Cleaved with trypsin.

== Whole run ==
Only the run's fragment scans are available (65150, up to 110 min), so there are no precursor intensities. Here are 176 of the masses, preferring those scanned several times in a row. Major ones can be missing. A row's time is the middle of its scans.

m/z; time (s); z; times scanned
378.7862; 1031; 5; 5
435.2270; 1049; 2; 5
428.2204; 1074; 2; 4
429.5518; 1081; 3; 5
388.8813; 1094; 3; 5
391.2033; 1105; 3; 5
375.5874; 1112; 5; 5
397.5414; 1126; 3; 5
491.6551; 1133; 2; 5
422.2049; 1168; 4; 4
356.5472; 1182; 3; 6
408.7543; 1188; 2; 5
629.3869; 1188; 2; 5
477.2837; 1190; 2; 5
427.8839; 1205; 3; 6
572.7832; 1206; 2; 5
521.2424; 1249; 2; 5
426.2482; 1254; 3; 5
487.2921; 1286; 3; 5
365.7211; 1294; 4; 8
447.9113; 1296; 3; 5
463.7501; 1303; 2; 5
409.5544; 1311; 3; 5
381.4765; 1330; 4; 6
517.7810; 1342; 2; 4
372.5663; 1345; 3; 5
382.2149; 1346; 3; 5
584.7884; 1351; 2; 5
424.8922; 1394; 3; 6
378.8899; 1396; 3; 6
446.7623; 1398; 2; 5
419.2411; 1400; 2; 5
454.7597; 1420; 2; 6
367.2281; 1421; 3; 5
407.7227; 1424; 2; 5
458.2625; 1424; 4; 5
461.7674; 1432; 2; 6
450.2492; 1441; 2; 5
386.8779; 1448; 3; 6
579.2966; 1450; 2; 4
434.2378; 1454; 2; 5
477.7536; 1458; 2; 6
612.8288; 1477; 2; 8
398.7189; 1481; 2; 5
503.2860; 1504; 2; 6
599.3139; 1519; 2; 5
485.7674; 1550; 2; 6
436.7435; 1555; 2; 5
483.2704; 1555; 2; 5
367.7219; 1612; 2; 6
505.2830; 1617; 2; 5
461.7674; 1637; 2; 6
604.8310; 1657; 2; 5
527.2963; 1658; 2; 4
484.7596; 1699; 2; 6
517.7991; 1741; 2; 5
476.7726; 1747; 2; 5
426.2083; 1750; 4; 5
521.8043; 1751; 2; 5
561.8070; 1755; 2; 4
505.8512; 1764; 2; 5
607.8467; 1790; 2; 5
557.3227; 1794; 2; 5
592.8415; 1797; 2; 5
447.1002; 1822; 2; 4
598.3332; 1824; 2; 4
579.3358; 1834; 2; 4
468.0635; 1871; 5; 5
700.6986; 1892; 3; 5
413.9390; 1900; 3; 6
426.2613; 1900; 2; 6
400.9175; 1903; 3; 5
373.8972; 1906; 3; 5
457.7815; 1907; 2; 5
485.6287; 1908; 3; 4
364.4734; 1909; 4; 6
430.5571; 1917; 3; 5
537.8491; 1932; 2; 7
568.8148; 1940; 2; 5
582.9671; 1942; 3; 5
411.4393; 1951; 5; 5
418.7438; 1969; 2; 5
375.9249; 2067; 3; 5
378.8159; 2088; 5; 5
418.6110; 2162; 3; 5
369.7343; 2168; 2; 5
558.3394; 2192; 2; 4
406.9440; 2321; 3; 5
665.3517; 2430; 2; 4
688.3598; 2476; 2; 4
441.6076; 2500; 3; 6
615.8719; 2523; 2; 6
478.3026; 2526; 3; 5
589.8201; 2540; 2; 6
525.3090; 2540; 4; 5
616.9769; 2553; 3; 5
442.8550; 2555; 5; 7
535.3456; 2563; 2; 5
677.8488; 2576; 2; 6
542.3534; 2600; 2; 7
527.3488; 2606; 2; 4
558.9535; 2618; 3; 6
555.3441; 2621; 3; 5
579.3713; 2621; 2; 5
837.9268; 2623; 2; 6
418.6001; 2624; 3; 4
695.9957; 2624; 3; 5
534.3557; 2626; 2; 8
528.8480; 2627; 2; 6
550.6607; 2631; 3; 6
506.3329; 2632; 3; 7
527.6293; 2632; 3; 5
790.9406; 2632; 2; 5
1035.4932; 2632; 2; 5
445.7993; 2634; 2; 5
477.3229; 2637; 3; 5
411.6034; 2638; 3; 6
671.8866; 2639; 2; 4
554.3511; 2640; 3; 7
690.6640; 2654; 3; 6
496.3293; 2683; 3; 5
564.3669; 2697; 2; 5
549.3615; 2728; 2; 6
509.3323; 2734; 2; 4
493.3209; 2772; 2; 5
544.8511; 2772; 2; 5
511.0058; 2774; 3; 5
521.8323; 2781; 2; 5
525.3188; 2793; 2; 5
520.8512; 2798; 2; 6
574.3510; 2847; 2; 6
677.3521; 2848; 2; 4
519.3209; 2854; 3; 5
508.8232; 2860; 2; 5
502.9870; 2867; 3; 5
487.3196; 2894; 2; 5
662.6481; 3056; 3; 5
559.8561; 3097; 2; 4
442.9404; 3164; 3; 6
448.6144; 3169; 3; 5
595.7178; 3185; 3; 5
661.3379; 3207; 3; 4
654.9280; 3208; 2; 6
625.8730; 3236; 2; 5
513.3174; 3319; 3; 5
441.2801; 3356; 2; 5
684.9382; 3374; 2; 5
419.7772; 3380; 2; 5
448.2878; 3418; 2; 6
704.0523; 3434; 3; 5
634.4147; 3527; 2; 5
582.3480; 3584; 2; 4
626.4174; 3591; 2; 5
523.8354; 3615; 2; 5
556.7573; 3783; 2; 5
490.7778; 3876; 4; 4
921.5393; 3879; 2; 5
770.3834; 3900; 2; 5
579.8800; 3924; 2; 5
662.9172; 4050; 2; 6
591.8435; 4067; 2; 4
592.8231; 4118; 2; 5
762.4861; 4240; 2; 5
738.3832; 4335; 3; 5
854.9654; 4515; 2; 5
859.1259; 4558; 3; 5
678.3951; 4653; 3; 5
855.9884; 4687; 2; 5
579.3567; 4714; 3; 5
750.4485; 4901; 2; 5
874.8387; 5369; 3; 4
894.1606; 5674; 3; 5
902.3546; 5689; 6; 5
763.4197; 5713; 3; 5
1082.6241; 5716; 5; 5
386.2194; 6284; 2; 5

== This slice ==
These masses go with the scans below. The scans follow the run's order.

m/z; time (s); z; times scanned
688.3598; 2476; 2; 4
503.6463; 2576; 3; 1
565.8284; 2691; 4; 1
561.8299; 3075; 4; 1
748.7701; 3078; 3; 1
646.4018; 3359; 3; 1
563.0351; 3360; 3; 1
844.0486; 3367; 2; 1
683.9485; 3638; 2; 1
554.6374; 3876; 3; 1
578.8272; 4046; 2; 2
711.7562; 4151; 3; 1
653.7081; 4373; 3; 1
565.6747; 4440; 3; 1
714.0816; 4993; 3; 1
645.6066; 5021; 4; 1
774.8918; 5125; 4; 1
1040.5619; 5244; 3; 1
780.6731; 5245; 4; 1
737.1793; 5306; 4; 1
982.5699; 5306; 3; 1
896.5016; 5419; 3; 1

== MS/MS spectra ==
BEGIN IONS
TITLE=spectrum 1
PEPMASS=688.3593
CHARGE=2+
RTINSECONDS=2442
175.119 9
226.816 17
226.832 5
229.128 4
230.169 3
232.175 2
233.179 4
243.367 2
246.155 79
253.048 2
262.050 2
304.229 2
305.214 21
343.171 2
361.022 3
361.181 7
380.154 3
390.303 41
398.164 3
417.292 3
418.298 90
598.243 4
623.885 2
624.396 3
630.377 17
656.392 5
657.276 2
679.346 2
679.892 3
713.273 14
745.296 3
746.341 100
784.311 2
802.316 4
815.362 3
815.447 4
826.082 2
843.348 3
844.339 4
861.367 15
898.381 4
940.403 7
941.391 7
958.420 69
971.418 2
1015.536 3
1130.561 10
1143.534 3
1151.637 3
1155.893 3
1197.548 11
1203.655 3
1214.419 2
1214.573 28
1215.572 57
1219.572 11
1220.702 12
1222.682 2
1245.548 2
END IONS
Peptide matches: {"[TMTpro]-IPDGQAEDAR": 0.99}
Annotated peaks:
746.34 y7
418.30 b1
246.16 y2
958.42 y9
390.30 a1
305.21 whole tag
630.38 b3
861.37 y8
1130.56 b8
175.12 y1
940.40 y9-18
361.18 y3
941.39 y9-17
598.24 internal PDGQAE
844.34 y8-17
229.13 y2-17
398.16 internal PDGQ
1015.54 b7
343.17 y3-18

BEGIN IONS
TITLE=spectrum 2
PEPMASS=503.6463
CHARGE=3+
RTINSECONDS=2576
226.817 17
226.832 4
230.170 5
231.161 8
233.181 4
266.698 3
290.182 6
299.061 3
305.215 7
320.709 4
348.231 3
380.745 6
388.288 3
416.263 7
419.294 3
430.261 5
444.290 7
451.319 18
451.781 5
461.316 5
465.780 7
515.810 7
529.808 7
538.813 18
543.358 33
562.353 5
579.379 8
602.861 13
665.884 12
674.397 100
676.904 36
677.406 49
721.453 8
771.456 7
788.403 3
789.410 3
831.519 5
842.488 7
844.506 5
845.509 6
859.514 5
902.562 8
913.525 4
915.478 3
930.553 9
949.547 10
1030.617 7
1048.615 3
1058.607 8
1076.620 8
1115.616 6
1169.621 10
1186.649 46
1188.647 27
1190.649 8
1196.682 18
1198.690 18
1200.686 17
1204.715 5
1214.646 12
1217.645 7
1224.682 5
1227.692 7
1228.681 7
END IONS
Peptide matches: {"[TMTpro]-RVPMAAQK[TMTpro]": 0.99}
Annotated peaks:
543.36 b2-17
451.32 y1
949.55 y6
930.55 b6
579.38 y2
902.56 a6
1058.61 b7
231.16 b1(2+)
721.45 y4
465.78 b6(2+)
529.81 b7(2+)
1030.62 a7
842.49 b5-17
771.46 b4-17
305.22 whole tag
562.35 y2-17
461.32 b1
430.26 b5(2+)
831.52 a5
859.51 b5
320.71 b3-17(2+)
913.53 b6-17
1048.62 y7

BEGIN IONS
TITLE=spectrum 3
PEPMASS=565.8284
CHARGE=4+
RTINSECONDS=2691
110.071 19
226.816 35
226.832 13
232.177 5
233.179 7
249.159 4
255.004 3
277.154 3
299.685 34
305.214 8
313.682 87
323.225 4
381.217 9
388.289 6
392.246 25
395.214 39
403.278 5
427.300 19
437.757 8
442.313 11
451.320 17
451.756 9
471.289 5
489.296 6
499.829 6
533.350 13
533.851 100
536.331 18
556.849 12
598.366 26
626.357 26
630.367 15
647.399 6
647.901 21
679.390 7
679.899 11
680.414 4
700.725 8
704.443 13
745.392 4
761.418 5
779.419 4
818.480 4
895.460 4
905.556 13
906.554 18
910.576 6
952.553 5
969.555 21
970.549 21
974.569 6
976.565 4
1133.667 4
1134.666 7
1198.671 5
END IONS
Peptide matches: {"[TMTpro]-SPHYIVM[Oxidation]NDK[TMTpro]K[TMTpro]": 0.99}
Annotated peaks:
313.68 b3(2+)
395.21 b4(2+)
598.37 a3
626.36 b3
392.25 b1
647.90 y6-64(2+)
110.07 H immonium
451.32 y1
630.37 y5(2+)
556.85 y4(2+)
442.31 y2(2+)
679.90 y6(2+)
451.76 b5(2+)
305.21 whole tag
499.83 y3(2+)
489.30 b2
471.29 b2-18

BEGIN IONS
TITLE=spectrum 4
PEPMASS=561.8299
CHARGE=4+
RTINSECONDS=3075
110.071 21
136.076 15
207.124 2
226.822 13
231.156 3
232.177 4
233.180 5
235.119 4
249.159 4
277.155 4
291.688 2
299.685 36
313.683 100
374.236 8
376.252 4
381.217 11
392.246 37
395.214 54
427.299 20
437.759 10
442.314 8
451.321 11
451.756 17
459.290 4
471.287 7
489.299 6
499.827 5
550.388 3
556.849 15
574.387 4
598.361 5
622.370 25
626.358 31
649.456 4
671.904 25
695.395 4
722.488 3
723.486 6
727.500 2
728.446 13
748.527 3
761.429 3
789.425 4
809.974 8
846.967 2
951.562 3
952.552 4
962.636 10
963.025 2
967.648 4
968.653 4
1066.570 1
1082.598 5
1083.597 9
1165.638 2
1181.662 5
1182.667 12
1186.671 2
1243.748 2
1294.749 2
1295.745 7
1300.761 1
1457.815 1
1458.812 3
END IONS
Compared with scan 3, this peptide measures about 15.99 Da lighter. The peaks in common include scan 3's b3, b3(2+), b4(2+), b5(2+), y1, y2(2+), y3(2+) and y4(2+). Shifted by that mass, divided by the ion's charge: scan 3's y5(2+) to 622.37, y6(2+) to 671.90.
Peptide matches: {"[TMTpro]-SPHYIVMNDK[TMTpro]K[TMTpro]": 0.99}
Annotated peaks:
313.68 b3(2+)
395.21 b4(2+)
392.25 b1
626.36 b3
671.90 y6(2+)
622.37 y5(2+)
110.07 H immonium
451.76 b5(2+)
136.08 Y immonium
556.85 y4(2+)
728.45 y7(2+)
451.32 y1
442.31 y2(2+)
809.97 y8(2+)
471.29 b2-18
489.30 b2
598.36 a3
499.83 y3(2+)
249.16 internal YI-28
789.43 b4
235.12 internal PH
277.16 internal YI
761.43 a4
207.12 internal PH-28

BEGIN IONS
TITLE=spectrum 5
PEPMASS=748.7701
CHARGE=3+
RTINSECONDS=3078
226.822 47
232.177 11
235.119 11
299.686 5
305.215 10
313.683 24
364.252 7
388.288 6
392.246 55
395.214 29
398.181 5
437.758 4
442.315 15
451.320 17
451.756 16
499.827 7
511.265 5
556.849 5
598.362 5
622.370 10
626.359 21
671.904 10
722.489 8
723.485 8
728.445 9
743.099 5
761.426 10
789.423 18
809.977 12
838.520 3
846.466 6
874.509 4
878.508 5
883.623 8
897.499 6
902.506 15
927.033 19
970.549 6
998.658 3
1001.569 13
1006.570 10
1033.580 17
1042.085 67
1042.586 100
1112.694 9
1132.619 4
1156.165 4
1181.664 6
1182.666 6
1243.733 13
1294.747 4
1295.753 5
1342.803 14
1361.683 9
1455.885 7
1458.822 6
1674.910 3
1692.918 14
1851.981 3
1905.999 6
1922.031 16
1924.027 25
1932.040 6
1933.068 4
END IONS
Same neutral mass as scan 4, in a different charge state and at about the same time. Recurring here: that scan's y1, y2(2+), y3(2+), y4(2+), y5(2+), y6(2+), y7(2+) and y8(2+).
Peptide matches: {"[TMTpro]-SPHYIVMNDK[TMTpro]K[TMTpro]": 0.99}
Annotated peaks:
392.25 b1
395.21 b4(2+)
313.68 b3(2+)
626.36 b3
927.03 y10(2+)
789.42 b4
451.32 y1
451.76 b5(2+)
442.32 y2(2+)
902.51 b5
1342.80 y6
1001.57 b6
1243.73 y5
809.98 y8(2+)
235.12 internal PH
305.22 whole tag
622.37 y5(2+)
761.43 a4
671.90 y6(2+)
1361.68 b9
728.45 y7(2+)
1112.69 y4
883.62 y2
1455.89 y7
499.83 y3(2+)
364.25 a1
897.50 b10(2+)
878.51 y9(2+)
398.18 internal PHY
556.85 y4(2+)
511.27 internal PHYI
743.10 parent-17(3+)
598.36 a3
1132.62 b7
874.51 a5
998.66 y3

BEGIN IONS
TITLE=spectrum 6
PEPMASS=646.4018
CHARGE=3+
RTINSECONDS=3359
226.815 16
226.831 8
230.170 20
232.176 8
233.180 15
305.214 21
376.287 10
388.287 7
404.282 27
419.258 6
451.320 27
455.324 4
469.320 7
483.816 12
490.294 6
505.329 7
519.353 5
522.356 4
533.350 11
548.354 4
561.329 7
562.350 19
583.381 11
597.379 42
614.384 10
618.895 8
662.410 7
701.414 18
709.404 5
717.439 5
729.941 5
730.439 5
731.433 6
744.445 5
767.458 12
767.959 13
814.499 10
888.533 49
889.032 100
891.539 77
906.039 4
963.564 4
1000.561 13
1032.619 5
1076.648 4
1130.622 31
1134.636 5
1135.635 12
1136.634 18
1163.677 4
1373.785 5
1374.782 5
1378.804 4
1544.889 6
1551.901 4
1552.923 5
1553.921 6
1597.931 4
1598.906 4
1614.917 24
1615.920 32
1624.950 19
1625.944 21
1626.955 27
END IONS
Peptide matches: {"[TMTpro]-VTK[TMTpro]GELSYK[TMTpro]": 0.99}
Annotated peaks:
404.28 b1
451.32 y1
305.21 whole tag
562.35 b5(2+)
701.41 y3
1000.56 y6
767.96 y8(2+)+i
767.46 y8(2+)
376.29 a1
814.50 y4
614.38 y2
618.90 b6(2+)
662.41 b7(2+)
505.33 b2
469.32 b3(2+)

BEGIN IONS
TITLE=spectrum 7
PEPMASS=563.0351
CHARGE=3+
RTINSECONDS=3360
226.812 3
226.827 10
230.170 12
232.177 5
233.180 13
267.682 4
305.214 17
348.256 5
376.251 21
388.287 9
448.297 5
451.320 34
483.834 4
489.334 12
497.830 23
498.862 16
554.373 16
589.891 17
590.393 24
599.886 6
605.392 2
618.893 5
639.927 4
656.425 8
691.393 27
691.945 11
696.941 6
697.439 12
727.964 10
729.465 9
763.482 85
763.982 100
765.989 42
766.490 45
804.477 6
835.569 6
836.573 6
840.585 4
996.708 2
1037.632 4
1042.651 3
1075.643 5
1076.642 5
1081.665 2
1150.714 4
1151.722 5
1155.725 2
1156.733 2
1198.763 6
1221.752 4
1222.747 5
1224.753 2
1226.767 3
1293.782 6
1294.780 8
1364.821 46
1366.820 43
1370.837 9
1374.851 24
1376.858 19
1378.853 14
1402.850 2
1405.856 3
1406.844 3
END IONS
Peptide matches: {"[TMTpro]-AISDLK[TMTpro]K[TMTpro]": 0.98}
Annotated peaks:
451.32 y1
691.39 b4
376.25 b1
305.21 whole tag
489.33 b2
656.43 y6(2+)
804.48 b5
599.89 y5(2+)
1198.76 y5
618.89 b6(2+)
348.26 a1
996.71 y3

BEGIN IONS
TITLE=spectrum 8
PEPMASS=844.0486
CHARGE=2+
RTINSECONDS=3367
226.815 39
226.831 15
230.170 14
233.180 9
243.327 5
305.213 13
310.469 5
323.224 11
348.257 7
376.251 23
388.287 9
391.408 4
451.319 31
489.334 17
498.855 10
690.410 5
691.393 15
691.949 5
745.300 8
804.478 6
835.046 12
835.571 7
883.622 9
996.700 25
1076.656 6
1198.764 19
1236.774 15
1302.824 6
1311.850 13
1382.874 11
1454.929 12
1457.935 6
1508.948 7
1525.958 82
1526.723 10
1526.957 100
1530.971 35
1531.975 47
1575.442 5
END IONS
The same neutral mass as scan 7, in a different charge state and at about the same time. The peaks in common include that scan's b1, b2, b4, b5, y1, y3 and y5.
Peptide matches: {"[TMTpro]-AISDLK[TMTpro]K[TMTpro]": 0.98}
Annotated peaks:
451.32 y1
996.70 y3
376.25 b1
1198.76 y5
489.33 b2
691.39 b4
1236.77 b6
1311.85 y6
305.21 whole tag
835.05 parent-18(2+)
883.62 y2
348.26 a1
804.48 b5

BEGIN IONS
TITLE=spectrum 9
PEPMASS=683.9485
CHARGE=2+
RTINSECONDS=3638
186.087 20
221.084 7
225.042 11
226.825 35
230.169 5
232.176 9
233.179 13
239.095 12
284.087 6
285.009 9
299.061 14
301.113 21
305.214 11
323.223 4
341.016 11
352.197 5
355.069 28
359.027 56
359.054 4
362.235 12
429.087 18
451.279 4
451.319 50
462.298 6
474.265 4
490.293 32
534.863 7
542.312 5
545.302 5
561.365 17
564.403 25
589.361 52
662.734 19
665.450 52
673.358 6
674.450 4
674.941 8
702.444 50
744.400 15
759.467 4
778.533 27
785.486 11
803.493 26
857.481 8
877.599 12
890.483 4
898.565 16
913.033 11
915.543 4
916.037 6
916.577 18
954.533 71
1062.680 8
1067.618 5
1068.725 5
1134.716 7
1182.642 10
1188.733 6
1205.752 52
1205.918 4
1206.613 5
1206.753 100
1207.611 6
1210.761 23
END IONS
Peptide matches: {"[TMTpro]-GQVITLK[TMTpro]": 0.45, "[TMTpro]-GQVITIK[TMTpro]": 0.45}
These differ only by I and L, which have the same mass.
Annotated peaks for the leading candidate:
589.36 b3
665.45 y3
702.44 b4
451.32 y1
490.29 b2
778.53 y4
803.49 b5
564.40 y2
916.58 b6
561.37 a3
898.57 b6-18
362.24 b1
877.60 y5
305.21 whole tag
785.49 b5-18
674.94 parent-18(2+)
462.30 a2
674.45 a4

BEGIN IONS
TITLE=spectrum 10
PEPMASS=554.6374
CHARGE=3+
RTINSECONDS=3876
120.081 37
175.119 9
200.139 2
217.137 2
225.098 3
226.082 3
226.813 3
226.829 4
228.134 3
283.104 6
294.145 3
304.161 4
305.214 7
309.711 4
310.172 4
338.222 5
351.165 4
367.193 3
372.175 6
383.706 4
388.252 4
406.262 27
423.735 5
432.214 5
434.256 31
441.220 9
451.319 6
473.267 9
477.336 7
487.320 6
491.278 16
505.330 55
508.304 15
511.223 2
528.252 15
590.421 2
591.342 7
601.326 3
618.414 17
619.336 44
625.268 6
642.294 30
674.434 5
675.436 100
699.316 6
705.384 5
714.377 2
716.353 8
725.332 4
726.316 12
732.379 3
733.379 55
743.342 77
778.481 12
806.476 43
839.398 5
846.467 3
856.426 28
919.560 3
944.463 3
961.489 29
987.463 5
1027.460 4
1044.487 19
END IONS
Peptide matches: {"[TMTpro]-TVLGMITNSHER": 0.99}
Annotated peaks:
675.44 b4
743.34 y6
505.33 b2
806.48 b5
642.29 y5
856.43 y7
406.26 b1
1044.49 y9
618.41 b3
528.25 y4
778.48 a5
726.32 y6-17
175.12 y1
441.22 y3
305.21 whole tag
477.34 a2
625.27 y5-17
372.18 y6(2+)
487.32 b2-18
987.46 y8
839.40 y7-17
304.16 y2
725.33 y6-18
1027.46 y9-17
919.56 b6
225.10 internal SH
590.42 a3
511.22 y4-17

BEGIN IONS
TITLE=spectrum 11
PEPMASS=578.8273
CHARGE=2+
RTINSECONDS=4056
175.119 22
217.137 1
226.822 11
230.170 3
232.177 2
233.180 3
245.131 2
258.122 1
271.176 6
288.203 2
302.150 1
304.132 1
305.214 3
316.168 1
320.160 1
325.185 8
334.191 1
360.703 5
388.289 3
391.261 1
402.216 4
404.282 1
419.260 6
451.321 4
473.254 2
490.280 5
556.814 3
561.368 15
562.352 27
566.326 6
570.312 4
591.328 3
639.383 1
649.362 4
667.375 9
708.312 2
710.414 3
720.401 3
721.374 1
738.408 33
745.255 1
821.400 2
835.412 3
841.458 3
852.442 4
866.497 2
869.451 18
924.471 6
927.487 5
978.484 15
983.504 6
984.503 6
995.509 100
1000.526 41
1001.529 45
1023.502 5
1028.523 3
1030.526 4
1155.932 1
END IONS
Peptide matches: {"[TMTpro]-NFTAMLR": 0.99}
Annotated peaks:
738.41 b4
175.12 y1
869.45 b5
667.38 b3
271.18 y2-17
566.33 b2
419.26 b1
490.28 y4
570.31 parent-17(2+)
402.22 y3-17
649.36 b3-18
841.46 a5
305.21 whole tag
710.41 a4
591.33 y5
720.40 b4-18
288.20 y2
473.25 y4-17
391.26 a1
304.13 internal TAM
302.15 internal FTA-18
320.16 internal FTA
639.38 a3
316.17 internal AML

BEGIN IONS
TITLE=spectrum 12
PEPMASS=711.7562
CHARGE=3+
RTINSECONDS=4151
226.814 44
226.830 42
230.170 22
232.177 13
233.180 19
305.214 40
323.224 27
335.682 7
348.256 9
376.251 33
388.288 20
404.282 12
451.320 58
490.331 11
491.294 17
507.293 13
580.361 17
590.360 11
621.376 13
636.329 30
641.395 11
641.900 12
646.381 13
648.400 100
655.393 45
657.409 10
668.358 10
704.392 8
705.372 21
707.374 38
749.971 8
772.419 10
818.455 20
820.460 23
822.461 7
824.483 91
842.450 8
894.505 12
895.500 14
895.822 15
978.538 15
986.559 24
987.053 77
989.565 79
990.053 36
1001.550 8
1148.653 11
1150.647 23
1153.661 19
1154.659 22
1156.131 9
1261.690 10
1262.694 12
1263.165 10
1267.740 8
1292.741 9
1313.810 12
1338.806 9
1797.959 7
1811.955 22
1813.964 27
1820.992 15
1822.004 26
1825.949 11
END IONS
Peptide matches: {"[TMTpro]-AMEAIGK[TMTpro]PFEK[TMTpro]": 0.99}
Annotated peaks:
648.40 y6-18(2+)
824.48 y4
451.32 y1
655.39 b7(2+)
305.21 whole tag
707.37 b4
376.25 b1
636.33 b3
820.46 b5
580.36 y2
646.38 b7-18(2+)
507.29 b2
1313.81 y6
657.41 y6(2+)
348.26 a1
1292.74 b7-17

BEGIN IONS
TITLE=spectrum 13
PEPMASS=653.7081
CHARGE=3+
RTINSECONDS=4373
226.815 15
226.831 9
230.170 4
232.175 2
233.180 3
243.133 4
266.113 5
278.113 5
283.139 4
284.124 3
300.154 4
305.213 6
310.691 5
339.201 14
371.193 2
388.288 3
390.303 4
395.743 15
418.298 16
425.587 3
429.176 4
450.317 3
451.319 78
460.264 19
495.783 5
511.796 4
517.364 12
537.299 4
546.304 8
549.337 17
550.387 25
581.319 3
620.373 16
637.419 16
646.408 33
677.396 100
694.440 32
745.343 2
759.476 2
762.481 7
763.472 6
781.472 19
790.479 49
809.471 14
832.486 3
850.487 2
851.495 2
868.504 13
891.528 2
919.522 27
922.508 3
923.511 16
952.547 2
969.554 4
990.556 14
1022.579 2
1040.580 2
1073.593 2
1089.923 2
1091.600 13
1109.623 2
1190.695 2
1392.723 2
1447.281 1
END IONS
Peptide matches: {"[TMTpro]-LMAGLEATSSGSVK[TMTpro]": 0.99}
Annotated peaks:
677.40 b4
451.32 y1
790.48 b5
694.44 y4
919.52 b6
550.39 y2
781.47 y5
549.34 b2
418.30 b1
637.42 y3
620.37 b3
990.56 b7
1091.60 b8
868.50 y6
762.48 a5
305.21 whole tag
243.13 internal LE
390.30 a1
969.55 y7
300.15 internal GLE
511.80 y8-18(2+)
891.53 a6
371.19 internal AGLE
1073.59 b8-18
851.50 y6-18+i
850.49 y6-18
1040.58 y8
1022.58 y8-18

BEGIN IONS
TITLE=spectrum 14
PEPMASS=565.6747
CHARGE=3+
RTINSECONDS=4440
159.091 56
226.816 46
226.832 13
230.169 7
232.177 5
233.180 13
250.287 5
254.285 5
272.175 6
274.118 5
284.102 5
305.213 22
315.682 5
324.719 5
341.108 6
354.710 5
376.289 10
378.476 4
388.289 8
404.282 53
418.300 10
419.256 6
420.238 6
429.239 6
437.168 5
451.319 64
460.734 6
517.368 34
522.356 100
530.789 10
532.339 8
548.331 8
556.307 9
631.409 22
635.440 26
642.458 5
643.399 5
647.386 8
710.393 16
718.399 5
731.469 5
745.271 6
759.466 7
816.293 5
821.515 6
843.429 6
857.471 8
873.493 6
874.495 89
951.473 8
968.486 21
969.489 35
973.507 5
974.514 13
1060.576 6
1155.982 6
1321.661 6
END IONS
Peptide matches: {"[TMTpro]-VINQDWIAK[TMTpro]": 0.99}
Annotated peaks:
522.36 y2
874.50 b5
451.32 y1
159.09 W immonium
404.28 b1
517.37 b2
635.44 y3
305.21 whole tag
631.41 b3
376.29 a1
857.47 b5-17
759.47 b4
1060.58 b6
821.52 y4
731.47 a4

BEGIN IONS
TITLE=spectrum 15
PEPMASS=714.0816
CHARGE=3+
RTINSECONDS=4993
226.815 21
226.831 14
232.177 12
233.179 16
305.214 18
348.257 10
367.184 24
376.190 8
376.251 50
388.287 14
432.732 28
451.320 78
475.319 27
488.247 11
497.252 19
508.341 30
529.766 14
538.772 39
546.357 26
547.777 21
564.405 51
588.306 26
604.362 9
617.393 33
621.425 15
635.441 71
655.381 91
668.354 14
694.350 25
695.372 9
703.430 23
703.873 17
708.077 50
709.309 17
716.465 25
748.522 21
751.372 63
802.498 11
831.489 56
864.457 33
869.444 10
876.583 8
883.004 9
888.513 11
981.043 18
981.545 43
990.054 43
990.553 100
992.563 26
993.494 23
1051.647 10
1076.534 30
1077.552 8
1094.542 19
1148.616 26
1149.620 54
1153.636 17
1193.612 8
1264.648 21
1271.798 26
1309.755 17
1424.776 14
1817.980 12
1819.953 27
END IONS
Peptide matches: {"[TMTpro]-AC[Carbamidomethyl]GTGLETVAQIALK[TMTpro]": 0.99}
Annotated peaks:
451.32 y1
635.44 y3
751.37 b5
564.41 y2
708.08 parent-18(3+)
376.25 b1
864.46 b6
1076.53 b8-18
694.35 b4
993.49 b7
748.52 y4
1264.65 b10
1094.54 b8
305.21 whole tag
348.26 a1
1193.61 b9
876.58 y5

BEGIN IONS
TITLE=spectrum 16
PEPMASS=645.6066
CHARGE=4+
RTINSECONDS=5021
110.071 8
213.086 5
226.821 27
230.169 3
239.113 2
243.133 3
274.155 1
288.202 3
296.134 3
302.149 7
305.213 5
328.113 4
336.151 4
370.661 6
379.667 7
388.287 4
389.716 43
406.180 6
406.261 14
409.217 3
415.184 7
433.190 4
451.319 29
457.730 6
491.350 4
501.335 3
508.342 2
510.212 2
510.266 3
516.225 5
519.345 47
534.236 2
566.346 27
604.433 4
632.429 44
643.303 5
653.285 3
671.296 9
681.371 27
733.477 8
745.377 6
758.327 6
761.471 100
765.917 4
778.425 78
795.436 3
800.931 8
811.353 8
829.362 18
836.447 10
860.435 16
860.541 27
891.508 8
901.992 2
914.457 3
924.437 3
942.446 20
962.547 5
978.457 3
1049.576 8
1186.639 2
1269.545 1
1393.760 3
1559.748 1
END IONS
Peptide matches: {"[TMTpro]-TLIEVPGFMTHSAIPDDK[TMTpro]": 0.99}
Annotated peaks:
761.47 b4
778.43 y4
519.35 b2
632.43 b3
389.72 y4(2+)
451.32 y1
566.35 y2
681.37 y3
860.54 b5
860.44 y13(2+)
406.26 b1
671.30 internal PGFMTH
110.07 H immonium
1049.58 y7
733.48 a4
891.51 y5
302.15 internal PGF
962.55 y6
213.09 internal PD
305.21 whole tag
765.92 b11(2+)
433.19 internal PGFM
604.43 a3
328.11 internal PDD
491.35 a2
501.34 b2-18
243.13 internal IE
409.22 internal HSAI
296.13 internal HSA
1393.76 b10
1186.64 y8
239.11 internal TH
534.24 internal PGFMT

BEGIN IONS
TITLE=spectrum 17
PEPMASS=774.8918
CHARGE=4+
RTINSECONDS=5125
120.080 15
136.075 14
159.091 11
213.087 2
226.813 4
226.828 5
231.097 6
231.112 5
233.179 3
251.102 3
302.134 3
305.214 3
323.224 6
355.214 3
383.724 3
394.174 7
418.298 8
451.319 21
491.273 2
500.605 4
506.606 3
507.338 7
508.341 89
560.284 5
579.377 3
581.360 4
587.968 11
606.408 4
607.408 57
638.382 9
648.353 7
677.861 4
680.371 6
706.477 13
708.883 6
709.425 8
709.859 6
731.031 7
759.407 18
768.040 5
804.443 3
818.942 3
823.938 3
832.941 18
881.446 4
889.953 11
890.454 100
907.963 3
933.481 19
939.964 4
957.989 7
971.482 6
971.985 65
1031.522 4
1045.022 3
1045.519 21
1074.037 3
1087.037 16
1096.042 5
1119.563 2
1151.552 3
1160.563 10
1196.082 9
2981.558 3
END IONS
Peptide matches: {"[TMTpro]-DVEVGEWVAAFGNPFGHGHSM[Oxidation]TK[TMTpro]": 0.90}
Annotated peaks:
451.32 y1
933.48 b6
120.08 F immonium
159.09 W immonium
648.35 b3
709.86 y10(2+)
677.86 y10-64(2+)
939.96 y15(2+)
804.44 b5
907.96 y15-64(2+)
1074.04 y17-17(2+)
305.21 whole tag
1119.56 b7

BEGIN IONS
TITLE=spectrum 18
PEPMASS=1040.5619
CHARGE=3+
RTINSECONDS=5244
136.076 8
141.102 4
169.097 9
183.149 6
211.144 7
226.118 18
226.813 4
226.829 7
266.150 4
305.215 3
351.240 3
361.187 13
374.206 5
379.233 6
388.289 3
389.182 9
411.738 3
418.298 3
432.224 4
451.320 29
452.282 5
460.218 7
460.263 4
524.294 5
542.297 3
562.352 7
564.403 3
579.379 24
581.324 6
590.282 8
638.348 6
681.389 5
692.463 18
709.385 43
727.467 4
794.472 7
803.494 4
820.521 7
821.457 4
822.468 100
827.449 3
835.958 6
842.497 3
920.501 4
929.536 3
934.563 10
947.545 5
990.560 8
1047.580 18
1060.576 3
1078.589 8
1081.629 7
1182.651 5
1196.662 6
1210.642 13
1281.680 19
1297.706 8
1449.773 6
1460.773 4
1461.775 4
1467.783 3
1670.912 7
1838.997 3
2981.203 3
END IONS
Peptide matches: {"[TMTpro]-FEGALPAGYAPAPLYTDFNQLQK[TMTpro]": 0.99}
Annotated peaks:
822.47 b5
709.39 b4
451.32 y1
579.38 y2
1281.68 b10
692.46 y3
226.12 internal PAG
1047.58 b8
1210.64 b9
934.56 y5
169.10 internal PA
389.18 internal PAGY
136.08 Y immonium
990.56 b7
590.28 internal PLYTD
1297.71 y8
794.47 a5
211.14 internal LP
820.52 y4
1081.63 y6
1670.91 y11
562.35 y2-17
460.22 internal PAGYA
183.15 internal LP-28
581.32 b2
1196.66 y7
835.96 y11(2+)
1449.77 b12
638.35 b3
379.23 internal PAPL
1182.65 a9
452.28 b1
374.21 internal PLY
681.39 a4
141.10 internal PA-28
1461.78 y9+i
266.15 internal PAP
1460.77 y9
803.49 y4-17
305.22 whole tag
542.30 internal PAPLY
1839.00 y13
827.45 y11-17(2+)

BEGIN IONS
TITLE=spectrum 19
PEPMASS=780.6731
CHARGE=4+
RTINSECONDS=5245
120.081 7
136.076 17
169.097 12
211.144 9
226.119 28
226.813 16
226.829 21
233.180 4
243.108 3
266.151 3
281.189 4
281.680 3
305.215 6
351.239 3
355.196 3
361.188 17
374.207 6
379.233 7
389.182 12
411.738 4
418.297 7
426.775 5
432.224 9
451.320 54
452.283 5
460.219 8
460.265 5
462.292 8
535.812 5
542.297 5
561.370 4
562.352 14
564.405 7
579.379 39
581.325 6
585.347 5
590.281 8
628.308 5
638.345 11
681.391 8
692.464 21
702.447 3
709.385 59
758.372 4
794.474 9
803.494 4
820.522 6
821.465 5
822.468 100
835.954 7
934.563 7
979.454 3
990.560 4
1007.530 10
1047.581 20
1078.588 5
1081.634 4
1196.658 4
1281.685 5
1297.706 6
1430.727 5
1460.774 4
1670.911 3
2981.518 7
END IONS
The same neutral mass as scan 18, at another charge and at about the same time. Shared peaks include that scan's y4, y5, y6, y7, y8, y9, y11 and y11(2+).
Peptide matches: {"[TMTpro]-FEGALPAGYAPAPLYTDFNQLQK[TMTpro]": 0.99}
Annotated peaks:
822.47 b5
709.39 b4
451.32 y1
579.38 y2
226.12 internal PAG
692.46 y3
1047.58 b8
136.08 Y immonium
562.35 y2-17
389.18 internal PAGY
169.10 internal PA
638.35 b3
794.47 a5
211.14 internal LP
681.39 a4
460.22 internal PAGYA
590.28 internal PLYTD
379.23 internal PAPL
934.56 y5
120.08 F immonium
835.95 y11(2+)
581.33 b2
305.22 whole tag
1297.71 y8
820.52 y4
374.21 internal PLY
452.28 b1
542.30 internal PAPLY
1281.69 b10
561.37 y2-18
990.56 b7
1196.66 y7
803.49 y4-17
1460.77 y9
1081.63 y6
243.11 internal NQ
281.68 y2-17(2+)
266.15 internal PAP
1670.91 y11

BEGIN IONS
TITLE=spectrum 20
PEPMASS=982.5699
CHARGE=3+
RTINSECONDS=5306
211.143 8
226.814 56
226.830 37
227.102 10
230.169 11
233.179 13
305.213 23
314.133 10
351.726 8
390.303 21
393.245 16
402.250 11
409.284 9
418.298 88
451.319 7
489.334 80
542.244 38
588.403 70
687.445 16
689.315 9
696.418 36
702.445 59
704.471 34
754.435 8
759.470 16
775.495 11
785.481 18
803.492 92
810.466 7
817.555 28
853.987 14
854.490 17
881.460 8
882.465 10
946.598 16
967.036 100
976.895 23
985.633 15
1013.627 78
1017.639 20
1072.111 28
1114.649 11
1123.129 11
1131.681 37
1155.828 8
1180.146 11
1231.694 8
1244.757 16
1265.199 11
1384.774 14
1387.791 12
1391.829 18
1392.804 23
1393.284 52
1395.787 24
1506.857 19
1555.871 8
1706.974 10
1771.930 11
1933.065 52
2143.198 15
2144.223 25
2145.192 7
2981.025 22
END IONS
Peptide matches: {"[TMTpro]-LAVNTPIPESLDFLNAELPK[TMTpro]R": 0.99}
Annotated peaks:
967.04 y14(2+)
803.49 b5
418.30 b1
489.33 b2
1013.63 b7
588.40 b3
702.45 b4
1933.07 y14
542.24 internal PESLD
1131.68 y7
696.42 y9(2+)
704.47 y3
1072.11 y16(2+)
817.56 y4
305.21 whole tag
976.90 parent-17(3+)
390.30 a1
1017.64 y6
1506.86 y10
1391.83 y9
785.48 b5-18
854.49 y12(2+)+i
687.45 y3-17
946.60 y5
1244.76 y8
985.63 a7
2143.20 y16
853.99 y12(2+)
775.50 a5
1114.65 y7-17
227.10 internal PE
1706.97 y12
314.13 internal PES
689.32 internal PESLDF
409.28 y4(2+)
211.14 internal PI
810.47 y11(2+)

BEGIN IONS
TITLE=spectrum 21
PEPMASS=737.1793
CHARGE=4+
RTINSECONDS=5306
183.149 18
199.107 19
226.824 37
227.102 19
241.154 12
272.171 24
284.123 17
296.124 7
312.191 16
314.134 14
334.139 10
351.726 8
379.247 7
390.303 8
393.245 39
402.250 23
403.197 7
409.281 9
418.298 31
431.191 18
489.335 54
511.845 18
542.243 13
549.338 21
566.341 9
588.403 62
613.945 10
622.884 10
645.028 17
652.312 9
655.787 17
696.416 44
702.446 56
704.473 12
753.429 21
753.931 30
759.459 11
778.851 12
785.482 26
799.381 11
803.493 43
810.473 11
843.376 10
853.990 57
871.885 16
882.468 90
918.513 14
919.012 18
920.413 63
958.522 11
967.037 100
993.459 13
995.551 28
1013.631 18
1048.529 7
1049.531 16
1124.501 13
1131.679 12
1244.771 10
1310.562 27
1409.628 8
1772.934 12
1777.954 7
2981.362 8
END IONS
Same neutral mass as scan 20, at another charge and at about the same time. Shared peaks include that scan's y3, y4(2+), y7, y8, y9(2+), y11(2+), y12(2+) and y14(2+).
Peptide matches: {"[TMTpro]-LAVNTPIPESLDFLNAELPK[TMTpro]R": 0.98}
Annotated peaks:
967.04 y14(2+)
588.40 b3
853.99 y12(2+)
702.45 b4
489.34 b2
696.42 y9(2+)
803.49 b5
418.30 b1
753.93 y10(2+)
785.48 b5-18
227.10 internal PE
199.11 internal TP
919.01 y13(2+)+i
1013.63 b7
645.03 y14(3+)
312.19 internal TPI
314.13 internal PES
918.51 y13(2+)
542.24 internal PESLD
704.47 y3
1131.68 y7
958.52 y14-17(2+)
810.47 y11(2+)
622.88 y8(2+)
1244.77 y8
409.28 y4(2+)
566.34 y7(2+)
390.30 a1
296.12 internal PES-18
Likely also present: [TMTpro]-IMFGEILPGEFVGEMGHFNHEPR [z=4] - y2 272.17, b2 549.34, y5 652.31, b4 753.43, y6 799.38, b5 882.47, y8 993.46, b6 995.55, y9 1124.50, y11 1310.56, y12 1409.63

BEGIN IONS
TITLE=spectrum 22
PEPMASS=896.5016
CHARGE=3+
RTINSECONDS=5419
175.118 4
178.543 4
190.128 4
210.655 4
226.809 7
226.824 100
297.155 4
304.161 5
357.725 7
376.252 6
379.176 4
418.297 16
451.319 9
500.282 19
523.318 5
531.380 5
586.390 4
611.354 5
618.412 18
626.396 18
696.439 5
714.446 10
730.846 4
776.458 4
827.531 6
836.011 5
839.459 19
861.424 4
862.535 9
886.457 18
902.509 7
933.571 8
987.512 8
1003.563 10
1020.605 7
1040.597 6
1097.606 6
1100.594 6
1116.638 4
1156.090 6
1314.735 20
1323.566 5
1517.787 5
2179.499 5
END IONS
Peptide matches: {"[TMTpro]-LPAQLSGSLSDPTLTFEPGALLR": 0.90}
Annotated peaks:
1314.74 y12
626.40 y6
418.30 b1
714.45 b4
1003.56 y9
902.51 y8
827.53 b5
1040.60 b8-18
696.44 b4-18
586.39 b3
175.12 y1
297.16 internal PAQ
1116.64 y10

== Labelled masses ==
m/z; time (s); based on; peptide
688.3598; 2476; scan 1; [TMTpro]-IPDGQAEDAR
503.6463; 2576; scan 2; [TMTpro]-RVPMAAQK[TMTpro]
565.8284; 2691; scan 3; [TMTpro]-SPHYIVM[Oxidation]NDK[TMTpro]K[TMTpro]
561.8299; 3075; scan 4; [TMTpro]-SPHYIVMNDK[TMTpro]K[TMTpro]
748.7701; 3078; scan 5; [TMTpro]-SPHYIVMNDK[TMTpro]K[TMTpro]
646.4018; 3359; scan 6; [TMTpro]-VTK[TMTpro]GELSYK[TMTpro]
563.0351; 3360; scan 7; [TMTpro]-AISDLK[TMTpro]K[TMTpro]
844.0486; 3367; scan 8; [TMTpro]-AISDLK[TMTpro]K[TMTpro]
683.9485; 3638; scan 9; [TMTpro]-GQVITLK[TMTpro] (I or L uncertain)
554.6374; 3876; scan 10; [TMTpro]-TVLGMITNSHER
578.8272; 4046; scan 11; [TMTpro]-NFTAMLR
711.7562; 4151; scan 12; [TMTpro]-AMEAIGK[TMTpro]PFEK[TMTpro]
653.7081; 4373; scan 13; [TMTpro]-LMAGLEATSSGSVK[TMTpro]
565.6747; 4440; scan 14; [TMTpro]-VINQDWIAK[TMTpro]
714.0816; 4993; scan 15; [TMTpro]-AC[Carbamidomethyl]GTGLETVAQIALK[TMTpro]
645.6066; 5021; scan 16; [TMTpro]-TLIEVPGFMTHSAIPDDK[TMTpro]
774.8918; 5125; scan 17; [TMTpro]-DVEVGEWVAAFGNPFGHGHSM[Oxidation]TK[TMTpro]
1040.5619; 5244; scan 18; [TMTpro]-FEGALPAGYAPAPLYTDFNQLQK[TMTpro]
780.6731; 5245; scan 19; [TMTpro]-FEGALPAGYAPAPLYTDFNQLQK[TMTpro]
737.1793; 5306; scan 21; [TMTpro]-LAVNTPIPESLDFLNAELPK[TMTpro]R
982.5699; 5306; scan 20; [TMTpro]-LAVNTPIPESLDFLNAELPK[TMTpro]R
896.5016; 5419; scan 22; [TMTpro]-LPAQLSGSLSDPTLTFEPGALLR